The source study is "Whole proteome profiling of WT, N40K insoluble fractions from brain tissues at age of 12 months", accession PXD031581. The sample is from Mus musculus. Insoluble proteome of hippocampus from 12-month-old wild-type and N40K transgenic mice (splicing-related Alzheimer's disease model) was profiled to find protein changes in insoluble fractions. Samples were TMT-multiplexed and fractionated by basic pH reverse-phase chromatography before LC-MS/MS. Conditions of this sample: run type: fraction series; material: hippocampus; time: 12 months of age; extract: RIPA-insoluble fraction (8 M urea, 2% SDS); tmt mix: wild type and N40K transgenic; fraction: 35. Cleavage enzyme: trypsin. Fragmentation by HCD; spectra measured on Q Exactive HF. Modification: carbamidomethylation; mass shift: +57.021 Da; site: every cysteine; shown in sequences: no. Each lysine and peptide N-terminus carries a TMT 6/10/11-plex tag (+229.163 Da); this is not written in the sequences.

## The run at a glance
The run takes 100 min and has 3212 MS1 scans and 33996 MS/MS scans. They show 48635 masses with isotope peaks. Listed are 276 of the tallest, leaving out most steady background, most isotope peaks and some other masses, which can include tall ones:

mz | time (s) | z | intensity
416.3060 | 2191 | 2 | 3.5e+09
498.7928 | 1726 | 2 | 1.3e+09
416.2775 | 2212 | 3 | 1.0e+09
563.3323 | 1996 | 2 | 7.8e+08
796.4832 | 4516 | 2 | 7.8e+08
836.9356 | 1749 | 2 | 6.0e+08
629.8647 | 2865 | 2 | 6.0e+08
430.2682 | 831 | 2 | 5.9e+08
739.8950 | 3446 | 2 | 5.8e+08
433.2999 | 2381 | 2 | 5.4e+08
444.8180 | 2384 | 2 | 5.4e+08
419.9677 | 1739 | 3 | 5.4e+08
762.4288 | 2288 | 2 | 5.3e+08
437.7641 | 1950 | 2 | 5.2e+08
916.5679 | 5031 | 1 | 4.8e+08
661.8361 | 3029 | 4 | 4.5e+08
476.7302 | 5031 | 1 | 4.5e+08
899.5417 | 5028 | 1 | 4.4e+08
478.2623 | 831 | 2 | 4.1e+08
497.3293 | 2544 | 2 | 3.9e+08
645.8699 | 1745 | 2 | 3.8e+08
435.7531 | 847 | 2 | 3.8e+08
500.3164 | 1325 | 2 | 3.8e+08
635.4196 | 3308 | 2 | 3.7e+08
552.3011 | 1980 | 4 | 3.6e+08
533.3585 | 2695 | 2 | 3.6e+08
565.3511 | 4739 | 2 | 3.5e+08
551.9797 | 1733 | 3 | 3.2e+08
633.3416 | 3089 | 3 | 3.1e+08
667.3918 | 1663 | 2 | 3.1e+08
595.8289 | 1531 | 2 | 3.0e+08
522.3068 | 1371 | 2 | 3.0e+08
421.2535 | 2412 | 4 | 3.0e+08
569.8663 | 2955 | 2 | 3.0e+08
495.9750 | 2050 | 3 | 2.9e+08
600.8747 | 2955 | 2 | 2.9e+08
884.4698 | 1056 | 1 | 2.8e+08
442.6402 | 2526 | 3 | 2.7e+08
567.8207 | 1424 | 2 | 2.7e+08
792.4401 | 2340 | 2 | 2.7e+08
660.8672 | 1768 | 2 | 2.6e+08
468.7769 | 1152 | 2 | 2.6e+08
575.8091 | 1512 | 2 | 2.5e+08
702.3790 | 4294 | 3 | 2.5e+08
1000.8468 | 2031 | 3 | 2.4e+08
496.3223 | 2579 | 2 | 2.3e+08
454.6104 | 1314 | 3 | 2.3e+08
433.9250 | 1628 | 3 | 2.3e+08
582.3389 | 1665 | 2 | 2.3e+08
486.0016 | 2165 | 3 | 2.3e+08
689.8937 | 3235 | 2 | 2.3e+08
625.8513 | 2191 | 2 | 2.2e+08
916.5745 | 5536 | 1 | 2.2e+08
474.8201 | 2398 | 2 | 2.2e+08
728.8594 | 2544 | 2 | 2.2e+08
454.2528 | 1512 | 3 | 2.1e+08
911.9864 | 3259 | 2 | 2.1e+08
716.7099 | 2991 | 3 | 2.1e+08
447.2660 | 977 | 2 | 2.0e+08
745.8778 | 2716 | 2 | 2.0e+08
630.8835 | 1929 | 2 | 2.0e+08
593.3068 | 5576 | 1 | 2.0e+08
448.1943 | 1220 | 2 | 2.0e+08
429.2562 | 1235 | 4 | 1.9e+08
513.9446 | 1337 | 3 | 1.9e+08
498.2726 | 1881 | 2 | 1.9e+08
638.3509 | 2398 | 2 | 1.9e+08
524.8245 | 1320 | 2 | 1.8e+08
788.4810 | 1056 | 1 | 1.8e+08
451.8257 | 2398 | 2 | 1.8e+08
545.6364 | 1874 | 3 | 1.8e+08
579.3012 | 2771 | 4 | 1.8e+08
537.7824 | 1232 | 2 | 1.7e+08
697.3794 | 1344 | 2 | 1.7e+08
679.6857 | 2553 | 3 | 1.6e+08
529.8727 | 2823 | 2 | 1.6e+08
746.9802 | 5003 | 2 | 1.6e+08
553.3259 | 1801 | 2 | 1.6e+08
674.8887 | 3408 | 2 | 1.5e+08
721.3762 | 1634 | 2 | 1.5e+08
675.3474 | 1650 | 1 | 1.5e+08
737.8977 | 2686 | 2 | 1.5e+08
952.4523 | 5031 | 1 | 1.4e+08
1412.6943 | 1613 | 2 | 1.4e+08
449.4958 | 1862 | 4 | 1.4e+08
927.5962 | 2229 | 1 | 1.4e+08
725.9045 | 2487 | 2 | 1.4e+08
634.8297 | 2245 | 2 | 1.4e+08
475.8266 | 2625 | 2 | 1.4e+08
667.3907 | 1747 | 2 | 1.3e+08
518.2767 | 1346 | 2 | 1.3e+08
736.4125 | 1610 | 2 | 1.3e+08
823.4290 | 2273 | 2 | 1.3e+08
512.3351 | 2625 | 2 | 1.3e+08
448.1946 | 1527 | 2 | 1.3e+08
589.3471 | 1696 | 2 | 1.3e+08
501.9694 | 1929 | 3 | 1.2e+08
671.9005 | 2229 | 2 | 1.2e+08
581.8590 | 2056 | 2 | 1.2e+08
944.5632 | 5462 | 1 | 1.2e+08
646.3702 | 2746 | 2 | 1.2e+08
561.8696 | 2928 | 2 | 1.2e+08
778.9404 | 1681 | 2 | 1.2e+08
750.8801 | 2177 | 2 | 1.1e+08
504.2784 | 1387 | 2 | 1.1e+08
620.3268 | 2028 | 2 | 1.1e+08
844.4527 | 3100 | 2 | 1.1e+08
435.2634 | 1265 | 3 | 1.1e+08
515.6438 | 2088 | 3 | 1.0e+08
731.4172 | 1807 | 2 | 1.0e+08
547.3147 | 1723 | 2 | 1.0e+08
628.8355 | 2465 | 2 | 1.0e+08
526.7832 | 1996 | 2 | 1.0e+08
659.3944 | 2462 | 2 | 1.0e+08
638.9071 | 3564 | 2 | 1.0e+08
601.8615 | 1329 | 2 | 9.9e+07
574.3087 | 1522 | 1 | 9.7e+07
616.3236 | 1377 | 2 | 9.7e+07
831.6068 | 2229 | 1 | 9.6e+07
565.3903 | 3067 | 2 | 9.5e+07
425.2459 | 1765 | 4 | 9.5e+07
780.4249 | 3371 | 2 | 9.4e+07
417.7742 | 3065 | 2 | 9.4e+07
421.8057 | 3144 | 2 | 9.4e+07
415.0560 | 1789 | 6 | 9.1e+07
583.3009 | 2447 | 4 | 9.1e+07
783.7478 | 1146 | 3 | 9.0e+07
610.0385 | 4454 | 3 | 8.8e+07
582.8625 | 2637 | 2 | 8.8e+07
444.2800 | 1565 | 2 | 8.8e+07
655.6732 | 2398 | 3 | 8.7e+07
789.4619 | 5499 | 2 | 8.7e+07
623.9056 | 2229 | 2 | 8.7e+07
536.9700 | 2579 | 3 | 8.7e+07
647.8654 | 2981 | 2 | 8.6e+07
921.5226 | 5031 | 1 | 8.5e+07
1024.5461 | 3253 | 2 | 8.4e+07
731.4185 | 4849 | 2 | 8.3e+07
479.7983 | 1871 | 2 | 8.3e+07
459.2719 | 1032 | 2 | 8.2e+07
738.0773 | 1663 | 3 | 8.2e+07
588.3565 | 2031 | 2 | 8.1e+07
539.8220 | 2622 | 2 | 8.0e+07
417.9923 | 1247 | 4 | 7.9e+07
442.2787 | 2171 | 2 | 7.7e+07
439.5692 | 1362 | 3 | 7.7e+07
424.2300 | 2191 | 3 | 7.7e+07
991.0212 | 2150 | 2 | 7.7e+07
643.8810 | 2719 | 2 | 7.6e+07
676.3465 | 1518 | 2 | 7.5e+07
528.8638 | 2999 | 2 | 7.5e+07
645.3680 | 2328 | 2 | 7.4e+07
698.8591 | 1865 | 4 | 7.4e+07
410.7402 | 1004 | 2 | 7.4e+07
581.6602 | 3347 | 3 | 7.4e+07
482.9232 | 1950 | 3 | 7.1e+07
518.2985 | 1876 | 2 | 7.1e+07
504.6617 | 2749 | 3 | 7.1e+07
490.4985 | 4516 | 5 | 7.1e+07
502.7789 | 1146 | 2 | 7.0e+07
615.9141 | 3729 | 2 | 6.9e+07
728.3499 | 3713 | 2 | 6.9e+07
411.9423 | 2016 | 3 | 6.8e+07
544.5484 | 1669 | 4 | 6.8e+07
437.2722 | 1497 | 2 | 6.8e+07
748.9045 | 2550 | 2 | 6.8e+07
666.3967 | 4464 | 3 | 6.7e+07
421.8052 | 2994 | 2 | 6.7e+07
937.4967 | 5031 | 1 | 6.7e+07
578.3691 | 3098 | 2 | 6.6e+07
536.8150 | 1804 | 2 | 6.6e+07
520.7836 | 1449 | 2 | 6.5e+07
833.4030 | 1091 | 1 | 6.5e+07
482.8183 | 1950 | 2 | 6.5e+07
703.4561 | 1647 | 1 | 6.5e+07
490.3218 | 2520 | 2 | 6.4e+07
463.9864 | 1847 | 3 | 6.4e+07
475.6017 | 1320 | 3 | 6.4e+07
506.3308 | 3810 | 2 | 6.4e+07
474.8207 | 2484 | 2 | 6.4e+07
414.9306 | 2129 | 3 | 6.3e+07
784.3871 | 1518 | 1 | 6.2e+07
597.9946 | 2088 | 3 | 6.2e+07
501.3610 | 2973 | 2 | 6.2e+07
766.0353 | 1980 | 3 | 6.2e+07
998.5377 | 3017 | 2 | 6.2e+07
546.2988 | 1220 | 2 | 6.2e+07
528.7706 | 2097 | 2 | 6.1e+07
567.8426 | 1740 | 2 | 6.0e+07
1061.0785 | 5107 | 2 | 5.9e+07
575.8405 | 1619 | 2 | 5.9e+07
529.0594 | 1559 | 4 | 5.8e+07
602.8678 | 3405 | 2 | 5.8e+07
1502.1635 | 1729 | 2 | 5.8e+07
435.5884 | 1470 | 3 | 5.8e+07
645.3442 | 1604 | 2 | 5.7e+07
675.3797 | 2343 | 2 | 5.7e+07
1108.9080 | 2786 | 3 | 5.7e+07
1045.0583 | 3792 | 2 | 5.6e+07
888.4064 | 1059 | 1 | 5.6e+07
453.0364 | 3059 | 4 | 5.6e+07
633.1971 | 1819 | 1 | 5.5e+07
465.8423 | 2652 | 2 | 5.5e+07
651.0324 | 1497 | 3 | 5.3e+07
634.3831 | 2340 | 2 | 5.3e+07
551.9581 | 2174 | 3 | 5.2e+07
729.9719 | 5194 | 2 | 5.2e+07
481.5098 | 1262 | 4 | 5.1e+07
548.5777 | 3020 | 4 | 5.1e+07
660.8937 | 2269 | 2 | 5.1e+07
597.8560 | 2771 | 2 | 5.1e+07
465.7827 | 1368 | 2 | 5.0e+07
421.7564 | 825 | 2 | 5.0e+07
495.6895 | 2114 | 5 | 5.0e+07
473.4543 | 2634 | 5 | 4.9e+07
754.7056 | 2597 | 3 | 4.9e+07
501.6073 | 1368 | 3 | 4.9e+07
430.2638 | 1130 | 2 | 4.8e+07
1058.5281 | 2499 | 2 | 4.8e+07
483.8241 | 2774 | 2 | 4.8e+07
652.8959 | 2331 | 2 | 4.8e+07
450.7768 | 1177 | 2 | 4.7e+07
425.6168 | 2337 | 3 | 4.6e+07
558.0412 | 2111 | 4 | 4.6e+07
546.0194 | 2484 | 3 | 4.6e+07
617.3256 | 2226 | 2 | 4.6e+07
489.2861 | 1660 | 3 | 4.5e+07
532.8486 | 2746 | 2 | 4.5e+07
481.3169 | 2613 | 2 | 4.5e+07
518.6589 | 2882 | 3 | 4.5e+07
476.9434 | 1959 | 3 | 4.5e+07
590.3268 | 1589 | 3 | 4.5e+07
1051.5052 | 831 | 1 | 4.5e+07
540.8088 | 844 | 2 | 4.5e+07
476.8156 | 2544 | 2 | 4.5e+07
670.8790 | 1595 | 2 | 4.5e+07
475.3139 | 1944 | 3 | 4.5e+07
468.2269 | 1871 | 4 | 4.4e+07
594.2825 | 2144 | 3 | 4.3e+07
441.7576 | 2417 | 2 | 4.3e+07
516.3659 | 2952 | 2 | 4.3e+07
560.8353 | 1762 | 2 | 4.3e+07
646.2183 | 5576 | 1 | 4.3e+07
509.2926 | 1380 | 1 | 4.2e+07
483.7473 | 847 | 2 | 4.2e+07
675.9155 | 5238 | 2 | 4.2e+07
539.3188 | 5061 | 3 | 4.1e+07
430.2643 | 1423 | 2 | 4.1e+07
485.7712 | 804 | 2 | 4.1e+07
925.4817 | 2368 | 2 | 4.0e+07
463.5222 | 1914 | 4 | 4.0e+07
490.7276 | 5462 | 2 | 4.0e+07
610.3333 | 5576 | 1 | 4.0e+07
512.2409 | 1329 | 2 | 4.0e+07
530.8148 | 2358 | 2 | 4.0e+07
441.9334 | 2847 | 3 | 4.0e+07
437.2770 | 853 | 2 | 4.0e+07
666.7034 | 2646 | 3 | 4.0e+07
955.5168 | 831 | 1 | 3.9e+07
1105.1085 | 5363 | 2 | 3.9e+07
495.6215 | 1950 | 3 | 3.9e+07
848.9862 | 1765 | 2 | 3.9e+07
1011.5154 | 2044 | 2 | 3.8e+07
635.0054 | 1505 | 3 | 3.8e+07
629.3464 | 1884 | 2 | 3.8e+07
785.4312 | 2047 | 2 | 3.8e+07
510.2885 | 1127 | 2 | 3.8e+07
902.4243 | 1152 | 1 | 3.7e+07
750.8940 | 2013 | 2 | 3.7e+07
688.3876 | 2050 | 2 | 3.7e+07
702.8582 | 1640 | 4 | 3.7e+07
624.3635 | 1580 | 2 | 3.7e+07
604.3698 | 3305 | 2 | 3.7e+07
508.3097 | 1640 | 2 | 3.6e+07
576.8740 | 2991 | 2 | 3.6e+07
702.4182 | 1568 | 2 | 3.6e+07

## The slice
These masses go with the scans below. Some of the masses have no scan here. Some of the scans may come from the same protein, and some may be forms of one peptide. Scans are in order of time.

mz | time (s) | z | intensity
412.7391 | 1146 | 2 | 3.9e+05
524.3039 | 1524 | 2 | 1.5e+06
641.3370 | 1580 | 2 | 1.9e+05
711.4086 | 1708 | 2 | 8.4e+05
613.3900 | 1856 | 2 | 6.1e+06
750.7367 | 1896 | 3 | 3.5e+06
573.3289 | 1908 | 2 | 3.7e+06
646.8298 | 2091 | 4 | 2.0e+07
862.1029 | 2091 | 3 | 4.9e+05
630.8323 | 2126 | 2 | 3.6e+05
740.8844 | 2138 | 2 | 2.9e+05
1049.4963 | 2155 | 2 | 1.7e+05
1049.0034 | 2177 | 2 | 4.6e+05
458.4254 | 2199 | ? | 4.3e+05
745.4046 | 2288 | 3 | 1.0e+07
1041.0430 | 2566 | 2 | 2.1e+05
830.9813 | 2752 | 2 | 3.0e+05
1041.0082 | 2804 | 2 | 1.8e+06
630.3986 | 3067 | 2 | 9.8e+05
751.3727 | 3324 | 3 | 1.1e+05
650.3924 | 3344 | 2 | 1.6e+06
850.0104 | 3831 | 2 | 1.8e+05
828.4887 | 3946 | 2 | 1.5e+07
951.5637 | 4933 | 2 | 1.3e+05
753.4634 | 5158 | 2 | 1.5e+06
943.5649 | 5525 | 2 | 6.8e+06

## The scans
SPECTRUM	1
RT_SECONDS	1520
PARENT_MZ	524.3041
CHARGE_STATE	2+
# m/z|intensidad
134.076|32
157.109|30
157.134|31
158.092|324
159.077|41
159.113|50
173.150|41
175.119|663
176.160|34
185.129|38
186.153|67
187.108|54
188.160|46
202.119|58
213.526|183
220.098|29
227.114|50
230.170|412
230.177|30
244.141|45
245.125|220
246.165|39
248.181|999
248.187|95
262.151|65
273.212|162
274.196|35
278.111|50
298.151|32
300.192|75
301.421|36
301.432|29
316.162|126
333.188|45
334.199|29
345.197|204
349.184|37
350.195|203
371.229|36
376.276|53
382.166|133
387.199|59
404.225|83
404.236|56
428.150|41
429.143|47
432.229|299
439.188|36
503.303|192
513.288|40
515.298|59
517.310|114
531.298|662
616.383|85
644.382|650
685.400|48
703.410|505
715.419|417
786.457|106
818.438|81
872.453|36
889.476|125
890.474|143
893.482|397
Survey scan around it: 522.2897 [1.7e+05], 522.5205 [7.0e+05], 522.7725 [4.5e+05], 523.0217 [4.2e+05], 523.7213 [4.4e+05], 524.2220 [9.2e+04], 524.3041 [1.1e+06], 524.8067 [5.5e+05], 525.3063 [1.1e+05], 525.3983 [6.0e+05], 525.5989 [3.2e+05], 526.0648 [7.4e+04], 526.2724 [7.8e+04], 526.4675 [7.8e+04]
Match: DSVLAASR 99%
Source protein: Inositol 1,4,5-trisphosphate-gated calcium channel ITPR1 (Itpr1, P11881)
Peak identities: 175.119 [y1] | 531.298 [b3] | 644.382 [b4] | 703.410 [y7] | 715.419 [b5] | 230.170 [intact tag] | 158.092 [y1-17] | 432.229 [b2] | 245.125 [y2-17] | 345.197 [b1] | 503.303 [a3] | 316.162 [y3-17] | 517.310 [y5] | 786.457 [b6] | 616.383 [y6] | 404.225 [y4] | 300.192 [SVL internal] | 262.151 [y2] | 515.298 [precursor-18^2] | 387.199 [y4-17] | 404.236 [a2] | 187.108 [SV internal] | 159.113 [SV-28 internal] | 685.400 [y7-18] | 333.188 [y3] | 244.141 [y2-18] | 159.077 [AS internal] | 513.288 [b3-18] | 185.129 [LA internal] | 371.229 [SVLA internal] | 157.134 [LA-28 internal] | 157.109 [y1-18]

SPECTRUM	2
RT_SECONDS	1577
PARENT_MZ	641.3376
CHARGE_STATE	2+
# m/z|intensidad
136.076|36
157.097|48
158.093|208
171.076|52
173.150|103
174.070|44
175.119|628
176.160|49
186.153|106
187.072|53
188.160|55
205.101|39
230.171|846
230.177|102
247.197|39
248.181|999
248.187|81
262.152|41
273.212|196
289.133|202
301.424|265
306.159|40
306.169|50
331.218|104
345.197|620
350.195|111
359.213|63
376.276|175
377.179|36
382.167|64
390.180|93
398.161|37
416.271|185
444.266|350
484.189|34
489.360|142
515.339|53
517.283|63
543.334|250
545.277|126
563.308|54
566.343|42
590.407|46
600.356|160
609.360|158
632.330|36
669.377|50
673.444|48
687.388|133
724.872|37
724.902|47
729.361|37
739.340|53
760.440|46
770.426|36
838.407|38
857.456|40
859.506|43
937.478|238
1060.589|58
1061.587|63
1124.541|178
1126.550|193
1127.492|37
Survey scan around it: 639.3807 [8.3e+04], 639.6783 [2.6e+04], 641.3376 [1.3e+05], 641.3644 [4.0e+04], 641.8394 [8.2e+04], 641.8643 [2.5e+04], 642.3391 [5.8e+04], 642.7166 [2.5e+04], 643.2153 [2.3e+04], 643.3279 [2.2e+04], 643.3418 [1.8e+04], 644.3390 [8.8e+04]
Match: DVVGSTSTMR 99%
Source protein: Cilia- and flagella-associated protein 57 (Cfap57, Q9D180)
Peak identities: 230.171 [intact tag] | 175.119 [y1] | 345.197 [b1] | 444.266 [b2] | 543.334 [b3] | 937.478 [y9] | 158.093 [y1-17] | 289.133 [y2-17] | 416.271 [a2] | 600.356 [b4] | 687.388 [b5] | 390.180 [y3-17] | 739.340 [y7] | 515.339 [a3] | 669.377 [b5-18] | 306.159 [y2] | 857.456 [b7-18] | 838.407 [y8] | 632.330 [precursor-18^2] | 770.426 [b6-18]

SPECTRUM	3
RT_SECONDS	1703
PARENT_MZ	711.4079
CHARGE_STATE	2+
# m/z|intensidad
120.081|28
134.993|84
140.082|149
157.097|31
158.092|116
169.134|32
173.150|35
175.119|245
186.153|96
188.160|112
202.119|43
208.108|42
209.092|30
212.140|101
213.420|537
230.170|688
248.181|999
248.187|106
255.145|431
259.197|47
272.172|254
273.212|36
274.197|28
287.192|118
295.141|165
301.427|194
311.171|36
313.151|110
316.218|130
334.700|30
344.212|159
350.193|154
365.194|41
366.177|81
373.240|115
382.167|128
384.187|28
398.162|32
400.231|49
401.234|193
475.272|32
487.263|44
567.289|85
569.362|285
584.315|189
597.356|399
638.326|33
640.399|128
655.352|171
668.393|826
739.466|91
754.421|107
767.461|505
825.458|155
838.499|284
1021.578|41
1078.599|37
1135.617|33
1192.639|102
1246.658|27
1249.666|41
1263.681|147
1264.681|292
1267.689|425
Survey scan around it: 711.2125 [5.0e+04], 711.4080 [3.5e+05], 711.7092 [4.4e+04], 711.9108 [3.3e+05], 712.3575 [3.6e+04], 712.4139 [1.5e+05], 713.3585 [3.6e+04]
Match: GGGPVAVAPSQPR 99%
Source protein: Phospholipid phosphatase-related protein type 3 (Plppr3, Q7TPB0)
Peak identities: 668.393 [b6] | 230.170 [intact tag] | 767.461 [b7] | 255.145 [y2-17] | 597.356 [b5] | 569.362 [a5] | 838.499 [b8] | 272.172 [y2] | 175.119 [y1] | 401.234 [b3] | 584.315 [y5] | 655.352 [y6] | 295.141 [PSQ-18 internal] | 344.212 [b2] | 825.458 [y8] | 316.218 [a2] | 640.399 [a6] | 287.192 [b1] | 158.092 [y1-17] | 373.240 [a3] | 313.151 [PSQ internal] | 754.421 [y7] | 739.466 [a7] | 567.289 [y5-17] | 400.231 [y3] | 259.197 [a1] | 487.263 [y4] | 1021.578 [y10] | 1078.599 [y11] | 311.171 [GGPV internal] | 1135.617 [y12] | 638.326 [y6-17] | 384.187 [APSQ internal]

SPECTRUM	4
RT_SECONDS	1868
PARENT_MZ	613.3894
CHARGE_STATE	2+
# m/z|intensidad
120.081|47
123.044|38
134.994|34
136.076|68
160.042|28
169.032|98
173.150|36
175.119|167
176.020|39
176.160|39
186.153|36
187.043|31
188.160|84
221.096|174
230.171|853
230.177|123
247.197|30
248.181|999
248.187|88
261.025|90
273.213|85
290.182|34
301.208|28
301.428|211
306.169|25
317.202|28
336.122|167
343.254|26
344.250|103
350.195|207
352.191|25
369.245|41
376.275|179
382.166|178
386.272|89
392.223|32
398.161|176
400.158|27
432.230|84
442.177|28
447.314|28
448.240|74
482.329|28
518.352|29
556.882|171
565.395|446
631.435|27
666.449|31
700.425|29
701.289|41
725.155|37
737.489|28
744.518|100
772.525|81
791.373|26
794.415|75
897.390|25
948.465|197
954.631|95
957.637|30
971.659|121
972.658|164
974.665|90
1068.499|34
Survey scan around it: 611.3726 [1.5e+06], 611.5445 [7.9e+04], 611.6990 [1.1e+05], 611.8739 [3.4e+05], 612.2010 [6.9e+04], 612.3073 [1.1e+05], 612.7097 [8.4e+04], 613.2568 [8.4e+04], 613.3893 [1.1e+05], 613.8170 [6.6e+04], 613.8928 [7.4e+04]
Match: not identified

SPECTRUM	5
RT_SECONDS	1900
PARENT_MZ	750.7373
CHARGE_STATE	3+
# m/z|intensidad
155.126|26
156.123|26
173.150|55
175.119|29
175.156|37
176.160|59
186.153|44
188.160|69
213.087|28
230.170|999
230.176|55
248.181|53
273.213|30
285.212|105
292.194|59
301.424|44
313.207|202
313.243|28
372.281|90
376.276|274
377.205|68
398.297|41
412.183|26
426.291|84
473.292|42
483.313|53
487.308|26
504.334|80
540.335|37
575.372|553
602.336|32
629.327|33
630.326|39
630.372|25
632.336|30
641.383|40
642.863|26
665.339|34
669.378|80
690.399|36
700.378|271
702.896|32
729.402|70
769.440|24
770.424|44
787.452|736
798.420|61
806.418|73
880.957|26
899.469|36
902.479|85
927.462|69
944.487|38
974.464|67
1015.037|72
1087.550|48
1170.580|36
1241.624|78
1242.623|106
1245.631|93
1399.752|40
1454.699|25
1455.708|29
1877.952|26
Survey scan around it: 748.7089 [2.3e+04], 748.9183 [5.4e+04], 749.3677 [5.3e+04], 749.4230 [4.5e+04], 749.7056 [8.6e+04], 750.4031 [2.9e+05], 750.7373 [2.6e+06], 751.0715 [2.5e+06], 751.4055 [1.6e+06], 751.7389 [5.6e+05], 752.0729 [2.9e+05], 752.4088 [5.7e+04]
Match: M[+15.9949]LGGEEEKDPDAQK 99%
Source protein: Complexin-2 (Cplx2, P84086)
Peak identities: 230.170 [intact tag] | 787.452 [y5] | 575.372 [y3] | 376.276 [y1] | 902.479 [y6] | 426.291 [b2-64] | 669.378 [b5-64] | 504.334 [y2] | 729.402 [precursor-64^3] | 927.462 [b7-64] | 377.205 [b1] | 798.420 [b6-64] | 483.313 [b3-64] | 770.424 [y5-17] | 1399.752 [b9-64] | 540.335 [b4-64] | 690.399 [y4] | 602.336 [EKD internal] | 487.308 [y2-17] | 880.957 [y12^2] | 412.183 [PDAQ internal] | 630.372 [y7^2] | 769.440 [y5-18]

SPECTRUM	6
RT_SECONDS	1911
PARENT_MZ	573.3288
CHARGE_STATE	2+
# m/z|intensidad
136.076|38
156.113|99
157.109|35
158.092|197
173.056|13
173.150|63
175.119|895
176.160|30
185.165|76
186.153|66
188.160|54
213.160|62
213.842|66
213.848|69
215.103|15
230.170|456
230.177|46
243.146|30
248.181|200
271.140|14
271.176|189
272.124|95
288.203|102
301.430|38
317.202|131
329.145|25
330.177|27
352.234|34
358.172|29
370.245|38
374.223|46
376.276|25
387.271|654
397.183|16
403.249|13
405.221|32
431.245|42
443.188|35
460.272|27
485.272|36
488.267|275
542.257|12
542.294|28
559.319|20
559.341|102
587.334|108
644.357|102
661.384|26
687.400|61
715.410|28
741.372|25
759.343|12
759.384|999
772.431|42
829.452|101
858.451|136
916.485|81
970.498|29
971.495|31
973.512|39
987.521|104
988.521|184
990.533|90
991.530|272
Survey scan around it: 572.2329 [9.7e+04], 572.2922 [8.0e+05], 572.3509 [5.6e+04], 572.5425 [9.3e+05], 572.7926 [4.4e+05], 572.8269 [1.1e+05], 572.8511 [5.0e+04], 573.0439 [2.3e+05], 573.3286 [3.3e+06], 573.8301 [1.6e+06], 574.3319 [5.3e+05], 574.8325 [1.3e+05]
Match: SGGGVGDVLR 99%
Source protein: Inositol 1,4,5-trisphosphate-gated calcium channel ITPR1 (Itpr1, P11881)
Peak identities: 759.384 [b7] | 175.119 [y1] | 387.271 [y3] | 230.170 [intact tag] | 488.267 [b4] | 158.092 [y1-17] | 271.176 [y2-17] | 858.451 [b8] | 317.202 [b1] | 587.334 [b5] | 644.357 [b6] | 559.341 [a5] | 288.203 [y2] | 829.452 [y9] | 272.124 [VGD internal] | 185.165 [VL-28 internal] | 213.160 [VL internal] | 374.223 [b2] | 431.245 [b3] | 772.431 [y8] | 370.245 [y3-17] | 485.272 [y4-17] | 157.109 [y1-18] | 542.294 [y5-17] | 715.410 [y7] | 460.272 [a4] | 741.372 [b7-18] | 329.145 [GVGD internal] | 559.319 [y5] | 215.103 [DV internal] | 271.140 [GGGV internal] | 173.056 [GD internal] | 403.249 [a3]

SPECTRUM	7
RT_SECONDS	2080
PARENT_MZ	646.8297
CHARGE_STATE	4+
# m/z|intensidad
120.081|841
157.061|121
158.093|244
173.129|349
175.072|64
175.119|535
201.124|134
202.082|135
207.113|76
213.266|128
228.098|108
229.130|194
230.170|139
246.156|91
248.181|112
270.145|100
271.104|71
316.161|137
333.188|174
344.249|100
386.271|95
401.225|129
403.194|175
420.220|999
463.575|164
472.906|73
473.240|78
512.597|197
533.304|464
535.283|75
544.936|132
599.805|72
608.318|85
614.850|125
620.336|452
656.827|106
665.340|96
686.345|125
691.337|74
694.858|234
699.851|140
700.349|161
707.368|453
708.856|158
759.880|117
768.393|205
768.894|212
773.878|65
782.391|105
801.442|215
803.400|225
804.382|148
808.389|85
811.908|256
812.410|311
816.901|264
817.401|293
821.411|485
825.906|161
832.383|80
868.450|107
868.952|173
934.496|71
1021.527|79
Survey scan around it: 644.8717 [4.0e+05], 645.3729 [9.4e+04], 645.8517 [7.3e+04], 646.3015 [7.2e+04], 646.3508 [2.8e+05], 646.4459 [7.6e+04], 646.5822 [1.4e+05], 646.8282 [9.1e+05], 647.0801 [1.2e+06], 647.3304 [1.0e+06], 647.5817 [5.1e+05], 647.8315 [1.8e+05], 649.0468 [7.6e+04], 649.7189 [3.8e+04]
Match: RGVSGDREENSFSLNSSISSAR 99%
Source protein: Microtubule-associated protein 2 (Map2, P20357)
Peak identities: 420.220 [y4] | 120.081 [immonium F] | 175.119 [y1] | 821.411 [y8] | 533.304 [y5] | 707.368 [y7] | 620.336 [y6] | 173.129 [SL-28 internal] | 817.401 [b13-18^2 13C] | 816.901 [b13-18^2] | 158.093 [y1-17] | 803.400 [y8-18] | 801.442 [b6] | 229.130 [y2-17] | 403.194 [y4-17] | 333.188 [y3] | 700.349 [b11-17^2] | 825.906 [b13^2] | 708.856 [b11^2] | 804.382 [y8-17] | 699.851 [b11-18^2] | 230.170 [intact tag] | 316.161 [y3-17] | 202.082 [NS internal] | 201.124 [SL internal] | 401.225 [b6^2] | 157.061 [SS-18 internal] | 656.827 [b10-17^2] | 782.391 [b12^2] | 665.340 [b10^2] | 386.271 [b1] | 246.156 [y2] | 608.318 [b9^2] | 1021.527 [y10] | 473.240 [b11^3 13C] | 535.283 [b8-17^2] | 472.906 [b11^3] | 599.805 [b9-17^2] | 934.496 [y9] | 773.878 [b12-17^2] | 175.072 [SS internal]

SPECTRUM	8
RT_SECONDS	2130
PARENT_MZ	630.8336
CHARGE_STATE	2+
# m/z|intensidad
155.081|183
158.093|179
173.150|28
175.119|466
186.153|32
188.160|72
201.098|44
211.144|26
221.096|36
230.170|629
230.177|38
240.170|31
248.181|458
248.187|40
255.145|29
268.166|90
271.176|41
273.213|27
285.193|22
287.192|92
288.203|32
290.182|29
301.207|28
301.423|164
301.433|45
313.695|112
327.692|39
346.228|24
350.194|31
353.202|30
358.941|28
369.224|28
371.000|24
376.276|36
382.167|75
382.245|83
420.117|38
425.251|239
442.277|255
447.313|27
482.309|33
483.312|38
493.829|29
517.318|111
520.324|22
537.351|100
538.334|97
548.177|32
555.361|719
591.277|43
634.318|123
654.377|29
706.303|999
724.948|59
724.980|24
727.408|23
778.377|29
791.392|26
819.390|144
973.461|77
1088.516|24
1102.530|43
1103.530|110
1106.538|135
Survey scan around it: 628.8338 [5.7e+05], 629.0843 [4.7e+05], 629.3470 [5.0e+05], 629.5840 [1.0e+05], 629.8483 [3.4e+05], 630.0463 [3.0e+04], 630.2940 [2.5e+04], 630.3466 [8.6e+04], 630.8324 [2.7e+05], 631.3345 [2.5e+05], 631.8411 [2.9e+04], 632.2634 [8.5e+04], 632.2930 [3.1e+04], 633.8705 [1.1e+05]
Match: GSCGDLPGLR 99%
Source protein: Mitogen-activated protein kinase kinase kinase 12 (Map3k12, Q60700)
Peak identities: 706.303 [b5] | 555.361 [y5] | 230.170 [intact tag] | 175.119 [y1] | 442.277 [y4] | 425.251 [y4-17] | 155.081 [PG internal] | 158.093 [y1-17] | 819.390 [b6] | 538.334 [y5-17] | 287.192 [b1] | 268.166 [LPG internal] | 973.461 [b8] | 591.277 [b4] | 271.176 [y2-17] | 420.117 [SCGD internal] | 288.203 [y2] | 211.144 [LP internal] | 791.392 [a6] | 346.228 [a2] | 727.408 [y7]

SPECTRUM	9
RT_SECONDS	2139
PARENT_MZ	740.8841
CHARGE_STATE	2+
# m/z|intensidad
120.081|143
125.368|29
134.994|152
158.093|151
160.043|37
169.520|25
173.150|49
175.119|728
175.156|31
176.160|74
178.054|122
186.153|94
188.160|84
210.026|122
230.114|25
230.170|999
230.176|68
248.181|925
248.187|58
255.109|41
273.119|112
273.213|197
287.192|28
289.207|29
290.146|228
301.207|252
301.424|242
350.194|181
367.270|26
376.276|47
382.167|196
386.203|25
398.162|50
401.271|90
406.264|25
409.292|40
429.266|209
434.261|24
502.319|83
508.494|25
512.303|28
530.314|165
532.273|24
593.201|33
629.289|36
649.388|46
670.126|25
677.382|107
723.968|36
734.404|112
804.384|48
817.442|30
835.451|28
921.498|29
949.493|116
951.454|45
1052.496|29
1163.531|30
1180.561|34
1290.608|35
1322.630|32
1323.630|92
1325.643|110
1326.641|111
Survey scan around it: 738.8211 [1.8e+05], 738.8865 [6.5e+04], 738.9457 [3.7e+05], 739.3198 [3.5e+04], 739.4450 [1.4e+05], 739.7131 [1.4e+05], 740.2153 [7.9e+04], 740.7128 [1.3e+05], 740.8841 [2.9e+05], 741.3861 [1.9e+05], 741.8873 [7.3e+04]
Match: AQTFGTNLEDR 99%
Source protein: Microtubule-associated protein 2 (Map2, P20357)
Peak identities: 230.170 [intact tag] | 175.119 [y1] | 301.207 [b1] | 290.146 [y2] | 429.266 [b2] | 273.213 [a1] | 530.314 [b3] | 158.093 [y1-17] | 120.081 [immonium F] | 949.493 [b7] | 734.404 [b5] | 273.119 [y2-17] | 677.382 [b4] | 401.271 [a2] | 502.319 [a3] | 804.384 [y7] | 649.388 [a4] | 951.454 [y8] | 629.289 [y5-17] | 1180.561 [y10] | 1163.531 [y10-17] | 817.442 [b6-18] | 921.498 [a7] | 1052.496 [y9] | 835.451 [b6] | 512.303 [b3-18] | 230.114 [QT internal] | 386.203 [GTNL internal] | 532.273 [y4]

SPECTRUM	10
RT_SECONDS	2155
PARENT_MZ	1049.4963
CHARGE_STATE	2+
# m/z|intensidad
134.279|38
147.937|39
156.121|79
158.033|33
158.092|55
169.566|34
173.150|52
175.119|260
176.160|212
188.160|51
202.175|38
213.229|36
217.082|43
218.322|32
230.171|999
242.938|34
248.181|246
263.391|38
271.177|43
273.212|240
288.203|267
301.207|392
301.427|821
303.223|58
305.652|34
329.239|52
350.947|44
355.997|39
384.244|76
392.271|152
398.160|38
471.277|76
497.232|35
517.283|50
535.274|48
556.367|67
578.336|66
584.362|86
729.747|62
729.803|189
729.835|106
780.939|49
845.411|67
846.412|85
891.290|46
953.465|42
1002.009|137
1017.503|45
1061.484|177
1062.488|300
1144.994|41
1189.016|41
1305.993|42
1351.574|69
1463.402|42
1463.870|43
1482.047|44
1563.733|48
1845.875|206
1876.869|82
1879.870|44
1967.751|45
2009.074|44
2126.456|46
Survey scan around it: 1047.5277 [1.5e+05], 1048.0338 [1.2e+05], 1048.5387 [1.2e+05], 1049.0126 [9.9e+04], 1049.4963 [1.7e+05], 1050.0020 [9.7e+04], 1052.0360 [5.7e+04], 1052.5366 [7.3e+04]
Match: AM[+15.9949]SLVSSDSEGEQ[+0.9840]NELR 35% or AM[+15.9949]SLVSSDSEGEQN[+0.9840]ELR 25% or other 40%
Source protein: Inositol 1,4,5-trisphosphate-gated calcium channel ITPR1 (Itpr1, P11881), if the peptide is right
Peak identities (first sequence): 230.171 [intact tag] | 301.207 [b1] | 1062.488 [y9] | 288.203 [y2] | 175.119 [y1] | 273.212 [a1] | 584.362 [b4-64] | 846.412 [y7] | 384.244 [b2-64] | 471.277 [b3-64] | 1351.574 [y12] | 158.092 [y1-17] | 1563.733 [y14] | 535.274 [b3] | 1017.503 [precursor-64^2] | 271.177 [y2-17]

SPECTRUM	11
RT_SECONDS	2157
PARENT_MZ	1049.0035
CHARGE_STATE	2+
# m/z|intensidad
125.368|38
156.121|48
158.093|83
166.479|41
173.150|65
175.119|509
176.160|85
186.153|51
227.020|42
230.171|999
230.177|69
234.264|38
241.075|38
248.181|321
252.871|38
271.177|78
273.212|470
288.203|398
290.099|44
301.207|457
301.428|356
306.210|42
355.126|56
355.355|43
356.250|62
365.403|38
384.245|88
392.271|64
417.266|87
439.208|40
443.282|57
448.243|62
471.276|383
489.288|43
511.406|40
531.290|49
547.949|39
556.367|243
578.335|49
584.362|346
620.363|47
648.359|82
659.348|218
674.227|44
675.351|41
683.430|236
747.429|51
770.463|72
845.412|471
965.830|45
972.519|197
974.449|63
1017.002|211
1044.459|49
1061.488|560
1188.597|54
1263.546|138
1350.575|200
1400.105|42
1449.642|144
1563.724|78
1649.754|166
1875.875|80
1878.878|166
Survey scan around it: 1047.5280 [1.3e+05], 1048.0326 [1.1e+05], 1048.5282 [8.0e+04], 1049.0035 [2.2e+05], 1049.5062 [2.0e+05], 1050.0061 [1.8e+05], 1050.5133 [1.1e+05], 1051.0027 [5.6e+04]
Match: AM[+15.9949]SLVSSDSEGEQNELR 99%
Source protein: Inositol 1,4,5-trisphosphate-gated calcium channel ITPR1 (Itpr1, P11881)
Peak identities: 230.171 [intact tag] | 1061.488 [y9] | 175.119 [y1] | 845.412 [y7] | 273.212 [a1] | 301.207 [b1] | 288.203 [y2] | 471.276 [b3-64] | 584.362 [b4-64] | 683.430 [b5-64] | 659.348 [y5] | 1017.002 [precursor-64^2] | 1350.575 [y12] | 972.519 [b8-64] | 1649.754 [y15] | 1449.642 [y13] | 1263.546 [y11] | 384.245 [b2-64] | 158.093 [y1-17] | 648.359 [b4] | 271.177 [y2-17] | 770.463 [b6-64] | 974.449 [y8] | 448.243 [b2] | 1188.597 [b10-64] | 747.429 [b5] | 531.290 [y4] | 1044.459 [y9-17] | 620.363 [a4] | 290.099 [SSD internal]

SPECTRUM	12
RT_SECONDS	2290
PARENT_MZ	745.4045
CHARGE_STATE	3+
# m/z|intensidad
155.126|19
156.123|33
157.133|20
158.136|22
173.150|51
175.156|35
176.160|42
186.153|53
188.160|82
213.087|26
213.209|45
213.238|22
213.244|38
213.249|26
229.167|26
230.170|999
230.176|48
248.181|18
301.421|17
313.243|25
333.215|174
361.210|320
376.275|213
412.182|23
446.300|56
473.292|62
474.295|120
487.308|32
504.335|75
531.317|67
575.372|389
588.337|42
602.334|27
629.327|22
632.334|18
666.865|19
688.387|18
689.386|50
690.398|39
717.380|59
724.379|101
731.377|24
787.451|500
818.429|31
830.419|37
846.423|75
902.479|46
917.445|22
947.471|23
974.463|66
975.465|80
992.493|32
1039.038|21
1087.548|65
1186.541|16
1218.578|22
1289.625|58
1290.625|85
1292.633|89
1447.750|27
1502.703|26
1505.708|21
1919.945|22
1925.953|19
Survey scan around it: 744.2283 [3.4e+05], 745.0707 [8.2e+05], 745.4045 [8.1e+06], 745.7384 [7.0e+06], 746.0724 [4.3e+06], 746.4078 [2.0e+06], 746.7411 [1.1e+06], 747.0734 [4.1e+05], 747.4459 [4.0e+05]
Against scan 5, the neutral mass is about 16.00 Da lighter. The peaks in common include that scan's y1, y2, y3, y4, y5 and y6. Shifted by that mass: scan 5's b1 to 361.210.
Match: MLGGEEEKDPDAQK 99%
Source protein: Complexin-2 (Cplx2, P84086)
Peak identities: 230.170 [intact tag] | 787.451 [y5] | 575.372 [y3] | 361.210 [b1] | 376.275 [y1] | 333.215 [a1] | 474.295 [b2] | 724.379 [b9^2] | 975.465 [b7] | 846.423 [b6] | 504.335 [y2] | 531.317 [b3] | 473.292 [KD internal] | 717.380 [b5] | 446.300 [a2] | 689.386 [a5] | 902.479 [y6] | 588.337 [b4] | 690.398 [y4] | 830.419 [b11^2] | 487.308 [y2-17] | 818.429 [a6] | 1447.750 [b9] | 602.334 [EKD internal] | 213.087 [DP internal] | 731.377 [EEKD internal] | 947.471 [a7] | 412.182 [PDAQ internal] | 666.865 [b8^2]

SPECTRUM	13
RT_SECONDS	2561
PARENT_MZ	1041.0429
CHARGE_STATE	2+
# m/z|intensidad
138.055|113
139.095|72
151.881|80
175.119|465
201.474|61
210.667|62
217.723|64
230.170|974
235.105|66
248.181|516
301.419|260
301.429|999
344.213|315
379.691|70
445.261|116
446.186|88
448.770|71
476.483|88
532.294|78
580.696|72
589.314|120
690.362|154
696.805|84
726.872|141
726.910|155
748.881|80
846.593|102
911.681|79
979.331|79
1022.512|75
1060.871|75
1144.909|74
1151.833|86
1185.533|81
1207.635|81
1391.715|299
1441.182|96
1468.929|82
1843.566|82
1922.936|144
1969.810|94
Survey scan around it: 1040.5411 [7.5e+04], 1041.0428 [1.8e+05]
Match: NTSGTPSIAVSGTSLSSER as its M+1 isotope 90%
Source protein: Synaptotagmin-like protein 5 (Sytl5, Q80T23)
Peak identities: 230.170 [intact tag] | 175.119 [y1] | 344.213 [b1] | 690.362 [b5] | 589.314 [b4] | 445.261 [b2] | 532.294 [b3] | 1022.512 [y10]

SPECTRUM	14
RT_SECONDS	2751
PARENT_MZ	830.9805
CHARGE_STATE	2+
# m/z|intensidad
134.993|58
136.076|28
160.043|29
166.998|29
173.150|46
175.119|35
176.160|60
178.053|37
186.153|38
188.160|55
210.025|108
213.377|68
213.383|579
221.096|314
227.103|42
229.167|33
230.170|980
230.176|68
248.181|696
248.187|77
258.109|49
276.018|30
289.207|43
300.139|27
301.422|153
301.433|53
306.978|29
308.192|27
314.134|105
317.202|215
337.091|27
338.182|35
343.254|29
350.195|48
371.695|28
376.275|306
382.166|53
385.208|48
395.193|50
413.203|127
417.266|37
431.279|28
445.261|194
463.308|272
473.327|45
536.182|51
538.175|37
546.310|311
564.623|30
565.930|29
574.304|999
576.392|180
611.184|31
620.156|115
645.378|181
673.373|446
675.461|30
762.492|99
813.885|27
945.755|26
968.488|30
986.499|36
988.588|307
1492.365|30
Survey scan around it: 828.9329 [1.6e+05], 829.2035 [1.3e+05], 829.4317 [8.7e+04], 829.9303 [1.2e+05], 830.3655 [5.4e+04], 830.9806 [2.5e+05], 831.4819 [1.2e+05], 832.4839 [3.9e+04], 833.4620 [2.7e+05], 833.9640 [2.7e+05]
Match: SQEVPESVISK 99%
Source protein: Cilia- and flagella-associated protein 57 (Cfap57, Q9D180)
Peak identities: 574.304 [b3] | 230.170 [intact tag] | 673.373 [b4] | 546.310 [a3] | 988.588 [y7] | 376.275 [y1] | 463.308 [y2] | 317.202 [b1] | 445.261 [b2] | 645.378 [a4] | 576.392 [y3] | 413.203 [VPES internal] | 314.134 [PES internal] | 762.492 [y5] | 258.109 [QE internal] | 289.207 [a1] | 227.103 [PE internal] | 417.266 [a2] | 986.499 [b7] | 675.461 [y4] | 968.488 [b7-18]

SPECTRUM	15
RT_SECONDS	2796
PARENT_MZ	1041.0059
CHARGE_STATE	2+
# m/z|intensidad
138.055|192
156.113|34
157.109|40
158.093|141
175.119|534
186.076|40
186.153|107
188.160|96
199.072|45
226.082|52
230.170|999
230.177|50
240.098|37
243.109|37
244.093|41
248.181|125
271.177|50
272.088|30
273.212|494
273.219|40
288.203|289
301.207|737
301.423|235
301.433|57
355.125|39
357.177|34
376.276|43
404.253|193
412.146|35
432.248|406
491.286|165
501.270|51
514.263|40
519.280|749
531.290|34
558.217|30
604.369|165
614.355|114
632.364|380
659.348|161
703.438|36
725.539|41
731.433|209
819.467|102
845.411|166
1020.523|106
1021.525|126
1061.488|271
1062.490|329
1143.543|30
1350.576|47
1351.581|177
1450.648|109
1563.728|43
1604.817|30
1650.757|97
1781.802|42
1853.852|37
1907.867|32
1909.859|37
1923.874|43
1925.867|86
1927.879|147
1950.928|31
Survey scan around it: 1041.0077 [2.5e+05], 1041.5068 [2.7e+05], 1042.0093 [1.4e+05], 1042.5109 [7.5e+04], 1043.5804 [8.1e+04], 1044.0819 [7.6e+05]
Against scan 11, this peptide measures about 16.00 Da lighter. Shared peaks include scan 11's b1, y1, y2, y4, y5, y7, y9 and y12. Moved by the same mass: scan 11's b2 to 432.248, b4 to 632.364, b5 to 731.433.
Match: AMSLVSSDSEGEQNELR 99%
Source protein: Inositol 1,4,5-trisphosphate-gated calcium channel ITPR1 (Itpr1, P11881)
Peak identities: 230.170 [intact tag] | 519.280 [b3] | 301.207 [b1] | 175.119 [y1] | 273.212 [a1] | 432.248 [b2] | 632.364 [b4] | 1062.490 [y9 13C] | 288.203 [y2] | 1061.488 [y9] | 731.433 [b5] | 404.253 [a2] | 845.411 [y7] | 604.369 [a4] | 491.286 [a3] | 659.348 [y5] | 158.093 [y1-17] | 1021.525 [b8 13C] | 614.355 [b4-18] | 1020.523 [b8] | 226.082 [NE-18 internal] | 501.270 [b3-18] | 271.177 [y2-17] | 1350.576 [y12] | 244.093 [NE internal] | 514.263 [y4-17] | 157.109 [y1-18] | 243.109 [QN internal] | 703.438 [a5] | 357.177 [NEL internal] | 531.290 [y4]

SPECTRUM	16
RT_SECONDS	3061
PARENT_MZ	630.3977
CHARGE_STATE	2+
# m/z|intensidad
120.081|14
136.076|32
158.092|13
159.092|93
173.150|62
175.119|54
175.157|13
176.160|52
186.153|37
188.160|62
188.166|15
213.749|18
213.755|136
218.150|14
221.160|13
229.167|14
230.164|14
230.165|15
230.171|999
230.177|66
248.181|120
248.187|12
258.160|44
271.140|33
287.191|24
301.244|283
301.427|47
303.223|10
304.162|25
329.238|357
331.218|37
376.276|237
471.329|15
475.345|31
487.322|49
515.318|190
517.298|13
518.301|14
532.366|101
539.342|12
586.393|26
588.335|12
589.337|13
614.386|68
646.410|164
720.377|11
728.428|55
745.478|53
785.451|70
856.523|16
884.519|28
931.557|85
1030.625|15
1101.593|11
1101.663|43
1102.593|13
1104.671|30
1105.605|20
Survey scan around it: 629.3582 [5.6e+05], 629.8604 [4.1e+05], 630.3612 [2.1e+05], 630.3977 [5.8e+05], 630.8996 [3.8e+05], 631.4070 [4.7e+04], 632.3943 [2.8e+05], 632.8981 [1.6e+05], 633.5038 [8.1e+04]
Match: VWVNGVK 90%
Peak identities: 230.171 [intact tag] | 329.238 [b1] | 301.244 [a1] | 376.276 [y1] | 515.318 [b2] | 646.410 [y4] | 532.366 [y3] | 159.092 [immonium W] | 931.557 [y6] | 785.451 [b5] | 614.386 [b3] | 728.428 [b4] | 745.478 [y5] | 487.322 [a2] | 271.140 [VNG internal] | 475.345 [y2] | 884.519 [b6] | 586.393 [a3] | 856.523 [a6]

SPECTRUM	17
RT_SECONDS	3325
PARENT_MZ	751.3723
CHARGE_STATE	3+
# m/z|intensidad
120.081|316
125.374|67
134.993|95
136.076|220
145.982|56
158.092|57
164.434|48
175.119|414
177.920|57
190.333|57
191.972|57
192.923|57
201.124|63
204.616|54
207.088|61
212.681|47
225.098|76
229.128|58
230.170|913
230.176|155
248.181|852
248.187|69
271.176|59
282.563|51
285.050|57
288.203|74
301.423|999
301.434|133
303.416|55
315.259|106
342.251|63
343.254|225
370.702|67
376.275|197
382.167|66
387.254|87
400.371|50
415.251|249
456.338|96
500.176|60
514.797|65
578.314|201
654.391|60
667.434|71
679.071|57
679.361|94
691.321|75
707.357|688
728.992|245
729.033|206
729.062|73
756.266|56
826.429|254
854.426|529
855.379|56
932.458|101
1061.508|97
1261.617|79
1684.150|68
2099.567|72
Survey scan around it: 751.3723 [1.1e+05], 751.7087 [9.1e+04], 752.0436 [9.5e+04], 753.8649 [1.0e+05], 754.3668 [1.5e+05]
Match: GQYEFHSLEIQNCELR 99%
Source protein: Lipopolysaccharide-binding protein (Lbp, Q61805)
Peak identities: 230.170 [intact tag] | 707.357 [b4] | 854.426 [b5] | 175.119 [y1] | 120.081 [immonium F] | 826.429 [a5] | 415.251 [b2] | 136.076 [immonium Y] | 578.314 [b3] | 932.458 [y7] | 1061.508 [y8] | 679.361 [a4] | 387.254 [a2] | 1261.617 [y10] | 691.321 [y5] | 288.203 [y2] | 271.176 [y2-17] | 158.092 [y1-17]

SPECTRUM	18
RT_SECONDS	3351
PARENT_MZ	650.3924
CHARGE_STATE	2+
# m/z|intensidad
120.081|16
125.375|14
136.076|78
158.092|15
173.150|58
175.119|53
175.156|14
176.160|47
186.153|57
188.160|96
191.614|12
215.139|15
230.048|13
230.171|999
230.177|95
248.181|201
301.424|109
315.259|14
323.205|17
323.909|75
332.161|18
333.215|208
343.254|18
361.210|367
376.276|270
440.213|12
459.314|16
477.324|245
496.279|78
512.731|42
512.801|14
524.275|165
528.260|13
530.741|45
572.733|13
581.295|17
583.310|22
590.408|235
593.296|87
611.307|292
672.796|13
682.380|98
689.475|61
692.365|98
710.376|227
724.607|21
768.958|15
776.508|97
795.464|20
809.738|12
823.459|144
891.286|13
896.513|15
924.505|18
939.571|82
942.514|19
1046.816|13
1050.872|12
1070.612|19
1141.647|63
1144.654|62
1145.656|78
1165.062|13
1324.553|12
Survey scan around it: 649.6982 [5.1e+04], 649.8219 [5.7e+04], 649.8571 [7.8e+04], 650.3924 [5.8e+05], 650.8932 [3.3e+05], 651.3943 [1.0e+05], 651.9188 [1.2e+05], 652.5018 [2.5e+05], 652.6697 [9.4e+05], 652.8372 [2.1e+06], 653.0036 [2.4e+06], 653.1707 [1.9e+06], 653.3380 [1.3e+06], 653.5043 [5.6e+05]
Match: MYSVLTK 99%
Source protein: Rab3 GTPase-activating protein catalytic subunit (Rab3gap1, Q80UJ7)
Peak identities: 230.171 [intact tag] | 361.210 [b1] | 611.307 [b3] | 376.276 [y1] | 477.324 [y2] | 590.408 [y3] | 710.376 [b4] | 333.215 [a1] | 524.275 [b2] | 823.459 [b5] | 682.380 [a4] | 692.365 [b4-18] | 776.508 [y5] | 593.296 [b3-18] | 939.571 [y6] | 136.076 [immonium Y] | 496.279 [a2] | 689.475 [y4] | 583.310 [a3] | 795.464 [a5] | 924.505 [b6] | 459.314 [y2-18] | 896.513 [a6] | 215.139 [LT internal]

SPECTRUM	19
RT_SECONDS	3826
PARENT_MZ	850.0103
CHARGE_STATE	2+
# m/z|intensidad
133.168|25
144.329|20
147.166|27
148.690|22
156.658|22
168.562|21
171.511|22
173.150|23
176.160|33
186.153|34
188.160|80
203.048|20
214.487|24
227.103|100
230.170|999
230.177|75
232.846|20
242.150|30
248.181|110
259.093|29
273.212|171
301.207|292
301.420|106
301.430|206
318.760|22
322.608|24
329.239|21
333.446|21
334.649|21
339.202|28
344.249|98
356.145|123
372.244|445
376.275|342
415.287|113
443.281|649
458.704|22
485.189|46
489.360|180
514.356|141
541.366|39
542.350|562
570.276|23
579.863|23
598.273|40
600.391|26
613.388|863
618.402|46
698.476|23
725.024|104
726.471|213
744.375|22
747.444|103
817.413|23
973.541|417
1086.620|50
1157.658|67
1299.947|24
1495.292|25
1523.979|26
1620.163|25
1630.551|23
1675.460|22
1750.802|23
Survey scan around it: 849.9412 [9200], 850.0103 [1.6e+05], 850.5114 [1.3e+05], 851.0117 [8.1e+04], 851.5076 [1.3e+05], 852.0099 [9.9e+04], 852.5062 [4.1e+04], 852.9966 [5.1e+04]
Match: AAAVALPEEELK 99%
Source protein: Rab3 GTPase-activating protein catalytic subunit (Rab3gap1, Q80UJ7)
Peak identities: 230.170 [intact tag] | 613.388 [b5] | 443.281 [b3] | 542.350 [b4] | 372.244 [b2] | 973.541 [y6] | 376.275 [y1] | 301.207 [b1] | 726.471 [b6] | 489.360 [y2] | 273.212 [a1] | 514.356 [a4] | 356.145 [PEE internal] | 415.287 [a3] | 747.444 [y4] | 227.103 [PE internal] | 344.249 [a2] | 1157.658 [y8] | 1086.620 [y7] | 618.402 [y3] | 485.189 [PEEE internal] | 598.273 [PEEEL internal] | 242.150 [AAV internal] | 259.093 [EE internal] | 600.391 [y3-18] | 698.476 [a6]

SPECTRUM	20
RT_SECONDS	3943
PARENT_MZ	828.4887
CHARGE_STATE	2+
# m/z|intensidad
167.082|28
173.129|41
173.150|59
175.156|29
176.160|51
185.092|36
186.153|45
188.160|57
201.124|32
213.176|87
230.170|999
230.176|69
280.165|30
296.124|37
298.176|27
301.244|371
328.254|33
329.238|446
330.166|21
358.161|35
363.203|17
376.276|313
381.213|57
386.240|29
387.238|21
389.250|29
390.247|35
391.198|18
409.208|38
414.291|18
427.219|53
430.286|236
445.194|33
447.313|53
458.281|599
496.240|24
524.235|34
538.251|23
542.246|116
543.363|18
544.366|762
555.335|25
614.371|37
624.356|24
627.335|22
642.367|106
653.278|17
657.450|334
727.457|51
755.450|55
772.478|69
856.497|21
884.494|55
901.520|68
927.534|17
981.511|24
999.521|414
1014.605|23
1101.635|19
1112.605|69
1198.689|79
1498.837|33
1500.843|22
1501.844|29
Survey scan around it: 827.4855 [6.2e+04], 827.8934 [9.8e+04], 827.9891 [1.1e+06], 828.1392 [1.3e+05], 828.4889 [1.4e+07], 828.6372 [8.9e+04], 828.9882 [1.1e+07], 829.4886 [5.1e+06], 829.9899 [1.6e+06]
Match: VEPSLEDLPAK 99%
Source protein: Ermin (Ermn, Q5EBJ4)
Peak identities: 230.170 [intact tag] | 544.366 [y3] | 458.281 [b2] | 329.238 [b1] | 999.521 [b7] | 301.244 [a1] | 657.450 [y4] | 376.276 [y1] | 430.286 [a2] | 542.246 [PSLED internal] | 642.367 [b4] | 1198.689 [y9] | 772.478 [y5] | 1112.605 [b8] | 901.520 [y6] | 884.494 [b6] | 755.450 [b5] | 447.313 [y2] | 427.219 [EPSL internal] | 727.457 [a5] | 173.129 [SL-28 internal] | 614.371 [a4] | 185.092 [PS internal] | 358.161 [LED internal] | 445.194 [SLED internal] | 201.124 [SL internal] | 280.165 [PSL-18 internal] | 167.082 [PS-18 internal] | 298.176 [PSL internal] | 555.335 [b3] | 981.511 [b7-18] | 624.356 [b4-18] | 1014.605 [y7] | 856.497 [a6] | 330.166 [SLE internal] | 1101.635 [y8]

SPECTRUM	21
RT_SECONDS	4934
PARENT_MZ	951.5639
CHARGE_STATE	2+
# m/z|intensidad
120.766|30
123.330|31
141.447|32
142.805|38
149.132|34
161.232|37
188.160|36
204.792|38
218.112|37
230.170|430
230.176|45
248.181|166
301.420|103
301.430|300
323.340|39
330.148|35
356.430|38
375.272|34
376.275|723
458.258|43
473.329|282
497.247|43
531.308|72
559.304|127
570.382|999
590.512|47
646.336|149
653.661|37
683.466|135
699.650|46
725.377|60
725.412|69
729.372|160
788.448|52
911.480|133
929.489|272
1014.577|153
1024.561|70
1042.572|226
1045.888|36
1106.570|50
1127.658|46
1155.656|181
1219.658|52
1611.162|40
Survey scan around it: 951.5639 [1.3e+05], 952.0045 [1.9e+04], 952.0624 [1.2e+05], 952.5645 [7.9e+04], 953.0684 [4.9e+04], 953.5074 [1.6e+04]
Match: GNGTSM[+15.9949]ISLIIPPK 99%
Source protein: Eukaryotic peptide chain release factor subunit 1 (Etf1, Q8BWY3)
Peak identities: 570.382 [y3] | 376.275 [y1] | 230.170 [intact tag] | 473.329 [y2] | 929.489 [b8-64] | 1042.572 [b9-64] | 1155.656 [b10-64] | 729.372 [b6-64] | 646.336 [b5] | 683.466 [y4] | 559.304 [b4] | 531.308 [a4] | 1219.658 [b10] | 1106.570 [b9] | 458.258 [b3]

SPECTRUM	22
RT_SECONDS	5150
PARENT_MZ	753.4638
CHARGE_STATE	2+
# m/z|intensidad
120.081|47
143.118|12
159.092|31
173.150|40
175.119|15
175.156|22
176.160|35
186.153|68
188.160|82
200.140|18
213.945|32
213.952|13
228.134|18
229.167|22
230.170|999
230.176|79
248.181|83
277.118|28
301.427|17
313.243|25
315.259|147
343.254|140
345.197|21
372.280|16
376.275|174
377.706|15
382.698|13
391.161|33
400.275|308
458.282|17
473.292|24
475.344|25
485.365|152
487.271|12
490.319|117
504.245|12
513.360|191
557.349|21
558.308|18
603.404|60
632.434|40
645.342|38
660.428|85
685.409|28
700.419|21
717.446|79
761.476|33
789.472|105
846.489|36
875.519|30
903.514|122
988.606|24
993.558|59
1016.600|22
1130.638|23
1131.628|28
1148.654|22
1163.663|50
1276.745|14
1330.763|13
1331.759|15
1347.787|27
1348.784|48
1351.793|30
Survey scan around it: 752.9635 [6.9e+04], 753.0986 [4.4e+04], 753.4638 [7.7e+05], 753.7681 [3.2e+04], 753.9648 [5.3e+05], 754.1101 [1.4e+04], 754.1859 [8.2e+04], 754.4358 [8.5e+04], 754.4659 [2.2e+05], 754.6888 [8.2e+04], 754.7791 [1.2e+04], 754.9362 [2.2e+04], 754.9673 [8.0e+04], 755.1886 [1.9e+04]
Match: LGIFENLNK 90%
Source protein: Phosphatidylinositol-3-phosphate phosphatase MTMR1 (Mtmr1, Q9Z2C4)
Peak identities: 230.170 [intact tag] | 400.275 [b2] | 513.360 [b3] | 376.275 [y1] | 485.365 [a3] | 315.259 [a1] | 343.254 [b1] | 903.514 [b6] | 490.319 [y2] | 789.472 [b5] | 660.428 [b4] | 717.446 [y4] | 603.404 [y3] | 993.558 [y6] | 1163.663 [y8] | 120.081 [immonium F] | 632.434 [a4] | 846.489 [y5] | 391.161 [FEN internal] | 761.476 [a5] | 875.519 [a6] | 277.118 [FE internal] | 473.292 [y2-17] | 988.606 [a7] | 1130.638 [b8] | 1016.600 [b7] | 700.419 [y4-17] | 200.140 [NL-28 internal] | 228.134 [NL internal] | 372.280 [a2] | 504.245 [IFEN internal]

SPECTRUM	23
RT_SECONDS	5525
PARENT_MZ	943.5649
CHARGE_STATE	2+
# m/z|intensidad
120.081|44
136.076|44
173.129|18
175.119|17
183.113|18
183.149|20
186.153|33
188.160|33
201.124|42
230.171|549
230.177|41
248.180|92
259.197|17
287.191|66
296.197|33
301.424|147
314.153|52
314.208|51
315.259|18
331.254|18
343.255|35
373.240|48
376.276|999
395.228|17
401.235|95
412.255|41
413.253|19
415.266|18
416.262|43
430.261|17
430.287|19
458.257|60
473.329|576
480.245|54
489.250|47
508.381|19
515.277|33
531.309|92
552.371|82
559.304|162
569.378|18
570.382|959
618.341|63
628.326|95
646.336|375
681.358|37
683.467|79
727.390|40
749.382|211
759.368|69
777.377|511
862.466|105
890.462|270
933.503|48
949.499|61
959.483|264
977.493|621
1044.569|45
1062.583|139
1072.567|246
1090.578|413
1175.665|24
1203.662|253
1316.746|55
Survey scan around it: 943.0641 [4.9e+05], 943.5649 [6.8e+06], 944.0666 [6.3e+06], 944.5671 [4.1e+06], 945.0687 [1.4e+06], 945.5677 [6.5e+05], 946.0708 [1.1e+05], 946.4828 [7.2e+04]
Compared with scan 21, this peptide measures about 16.00 Da lighter. The peaks in common include scan 21's b3, b4, b5, y1, y2, y3 and y4. Shifted by that mass: scan 21's b9 to 1090.578, b10 to 1203.662.
Match: GNGTSMISLIIPPK 99%
Source protein: Eukaryotic peptide chain release factor subunit 1 (Etf1, Q8BWY3)
Peak identities: 376.276 [y1] | 570.382 [y3] | 977.493 [b8] | 473.329 [y2] | 230.171 [intact tag] | 777.377 [b6] | 1090.578 [b9] | 646.336 [b5] | 890.462 [b7] | 959.483 [b8-18] | 1203.662 [b10] | 1072.567 [b9-18] | 749.382 [a6] | 559.304 [b4] | 1062.583 [a9] | 862.466 [a7] | 401.235 [b2] | 628.326 [b5-18] | 531.309 [a4] | 552.371 [y3-18] | 683.467 [y4] | 759.368 [b6-18] | 287.191 [b1] | 618.341 [a5] | 949.499 [a8] | 458.257 [b3] | 1316.746 [b11] | 314.208 [ISL internal] | 373.240 [a2] | 201.124 [IS internal] | 296.197 [ISL-18 internal] | 1175.665 [a10] | 183.113 [IS-18 internal] | 173.129 [IS-28 internal] | 259.197 [a1] | 430.261 [a3]

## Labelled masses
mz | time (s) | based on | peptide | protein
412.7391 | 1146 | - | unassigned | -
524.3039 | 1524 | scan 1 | DSVLAASR | Itpr1
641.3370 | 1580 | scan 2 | DVVGSTSTMR | Cfap57
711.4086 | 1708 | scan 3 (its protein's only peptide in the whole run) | GGGPVAVAPSQPR | Plppr3 (rests on one peptide)
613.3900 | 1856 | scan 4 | unassigned | -
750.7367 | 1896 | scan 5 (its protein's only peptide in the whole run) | M[+15.9949]LGGEEEKDPDAQK | Cplx2 (rests on one peptide)
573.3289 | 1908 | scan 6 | SGGGVGDVLR | Itpr1
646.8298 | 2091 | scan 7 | RGVSGDREENSFSLNSSISSAR | Map2
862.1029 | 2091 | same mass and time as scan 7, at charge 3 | RGVSGDREENSFSLNSSISSAR | Map2
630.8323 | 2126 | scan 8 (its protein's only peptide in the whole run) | GSCGDLPGLR | Map3k12 (rests on one peptide)
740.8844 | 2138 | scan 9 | AQTFGTNLEDR | Map2
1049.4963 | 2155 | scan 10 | AM[+15.9949]SLVSSDSEGEQ[+0.9840]NELR (only a guess) | Itpr1, if the peptide is right
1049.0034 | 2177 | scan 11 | AM[+15.9949]SLVSSDSEGEQNELR | Itpr1
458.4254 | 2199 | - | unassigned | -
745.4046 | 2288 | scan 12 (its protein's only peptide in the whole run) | MLGGEEEKDPDAQK | Cplx2 (rests on one peptide)
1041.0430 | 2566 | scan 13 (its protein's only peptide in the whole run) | NTSGTPSIAVSGTSLSSER as its M+1 isotope | Sytl5 (rests on one peptide)
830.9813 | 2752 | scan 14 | SQEVPESVISK | Cfap57
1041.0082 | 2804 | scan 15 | AMSLVSSDSEGEQNELR | Itpr1
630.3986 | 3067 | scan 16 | VWVNGVK | -
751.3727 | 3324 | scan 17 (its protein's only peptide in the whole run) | GQYEFHSLEIQNCELR | Lbp (rests on one peptide)
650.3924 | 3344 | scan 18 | MYSVLTK | Rab3gap1
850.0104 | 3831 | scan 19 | AAAVALPEEELK | Rab3gap1
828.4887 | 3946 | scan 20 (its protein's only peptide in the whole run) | VEPSLEDLPAK | Ermn (rests on one peptide)
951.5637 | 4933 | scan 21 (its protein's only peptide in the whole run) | GNGTSM[+15.9949]ISLIIPPK | Etf1 (rests on one peptide)
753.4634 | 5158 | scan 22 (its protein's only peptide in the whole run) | LGIFENLNK | Mtmr1 (rests on one peptide)
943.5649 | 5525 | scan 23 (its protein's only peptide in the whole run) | GNGTSMISLIIPPK | Etf1 (rests on one peptide)

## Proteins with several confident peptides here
- Scans 1, 6, 11 and 15: 3 peptides of Inositol 1,4,5-trisphosphate-gated calcium channel ITPR1 (Itpr1, P11881). These scans cover residues 1587-1594, 2544-2553 and 2679-2695 of its 2749 residues. Scan 10 may belong here too.
- Scans 2 and 14: 2 peptides of Cilia- and flagella-associated protein 57 (Cfap57, Q9D180). These scans cover residues 1172-1192 of its 1249 residues.
- Scans 7 and 9: 2 peptides of Microtubule-associated protein 2 (Map2, P20357). These scans cover residues 225-235 and 1557-1578 of its 1828 residues.
- Scans 18 and 19: 2 peptides of Rab3 GTPase-activating protein catalytic subunit (Rab3gap1, Q80UJ7). These scans cover residues 904-915 and 959-965 of its 981 residues.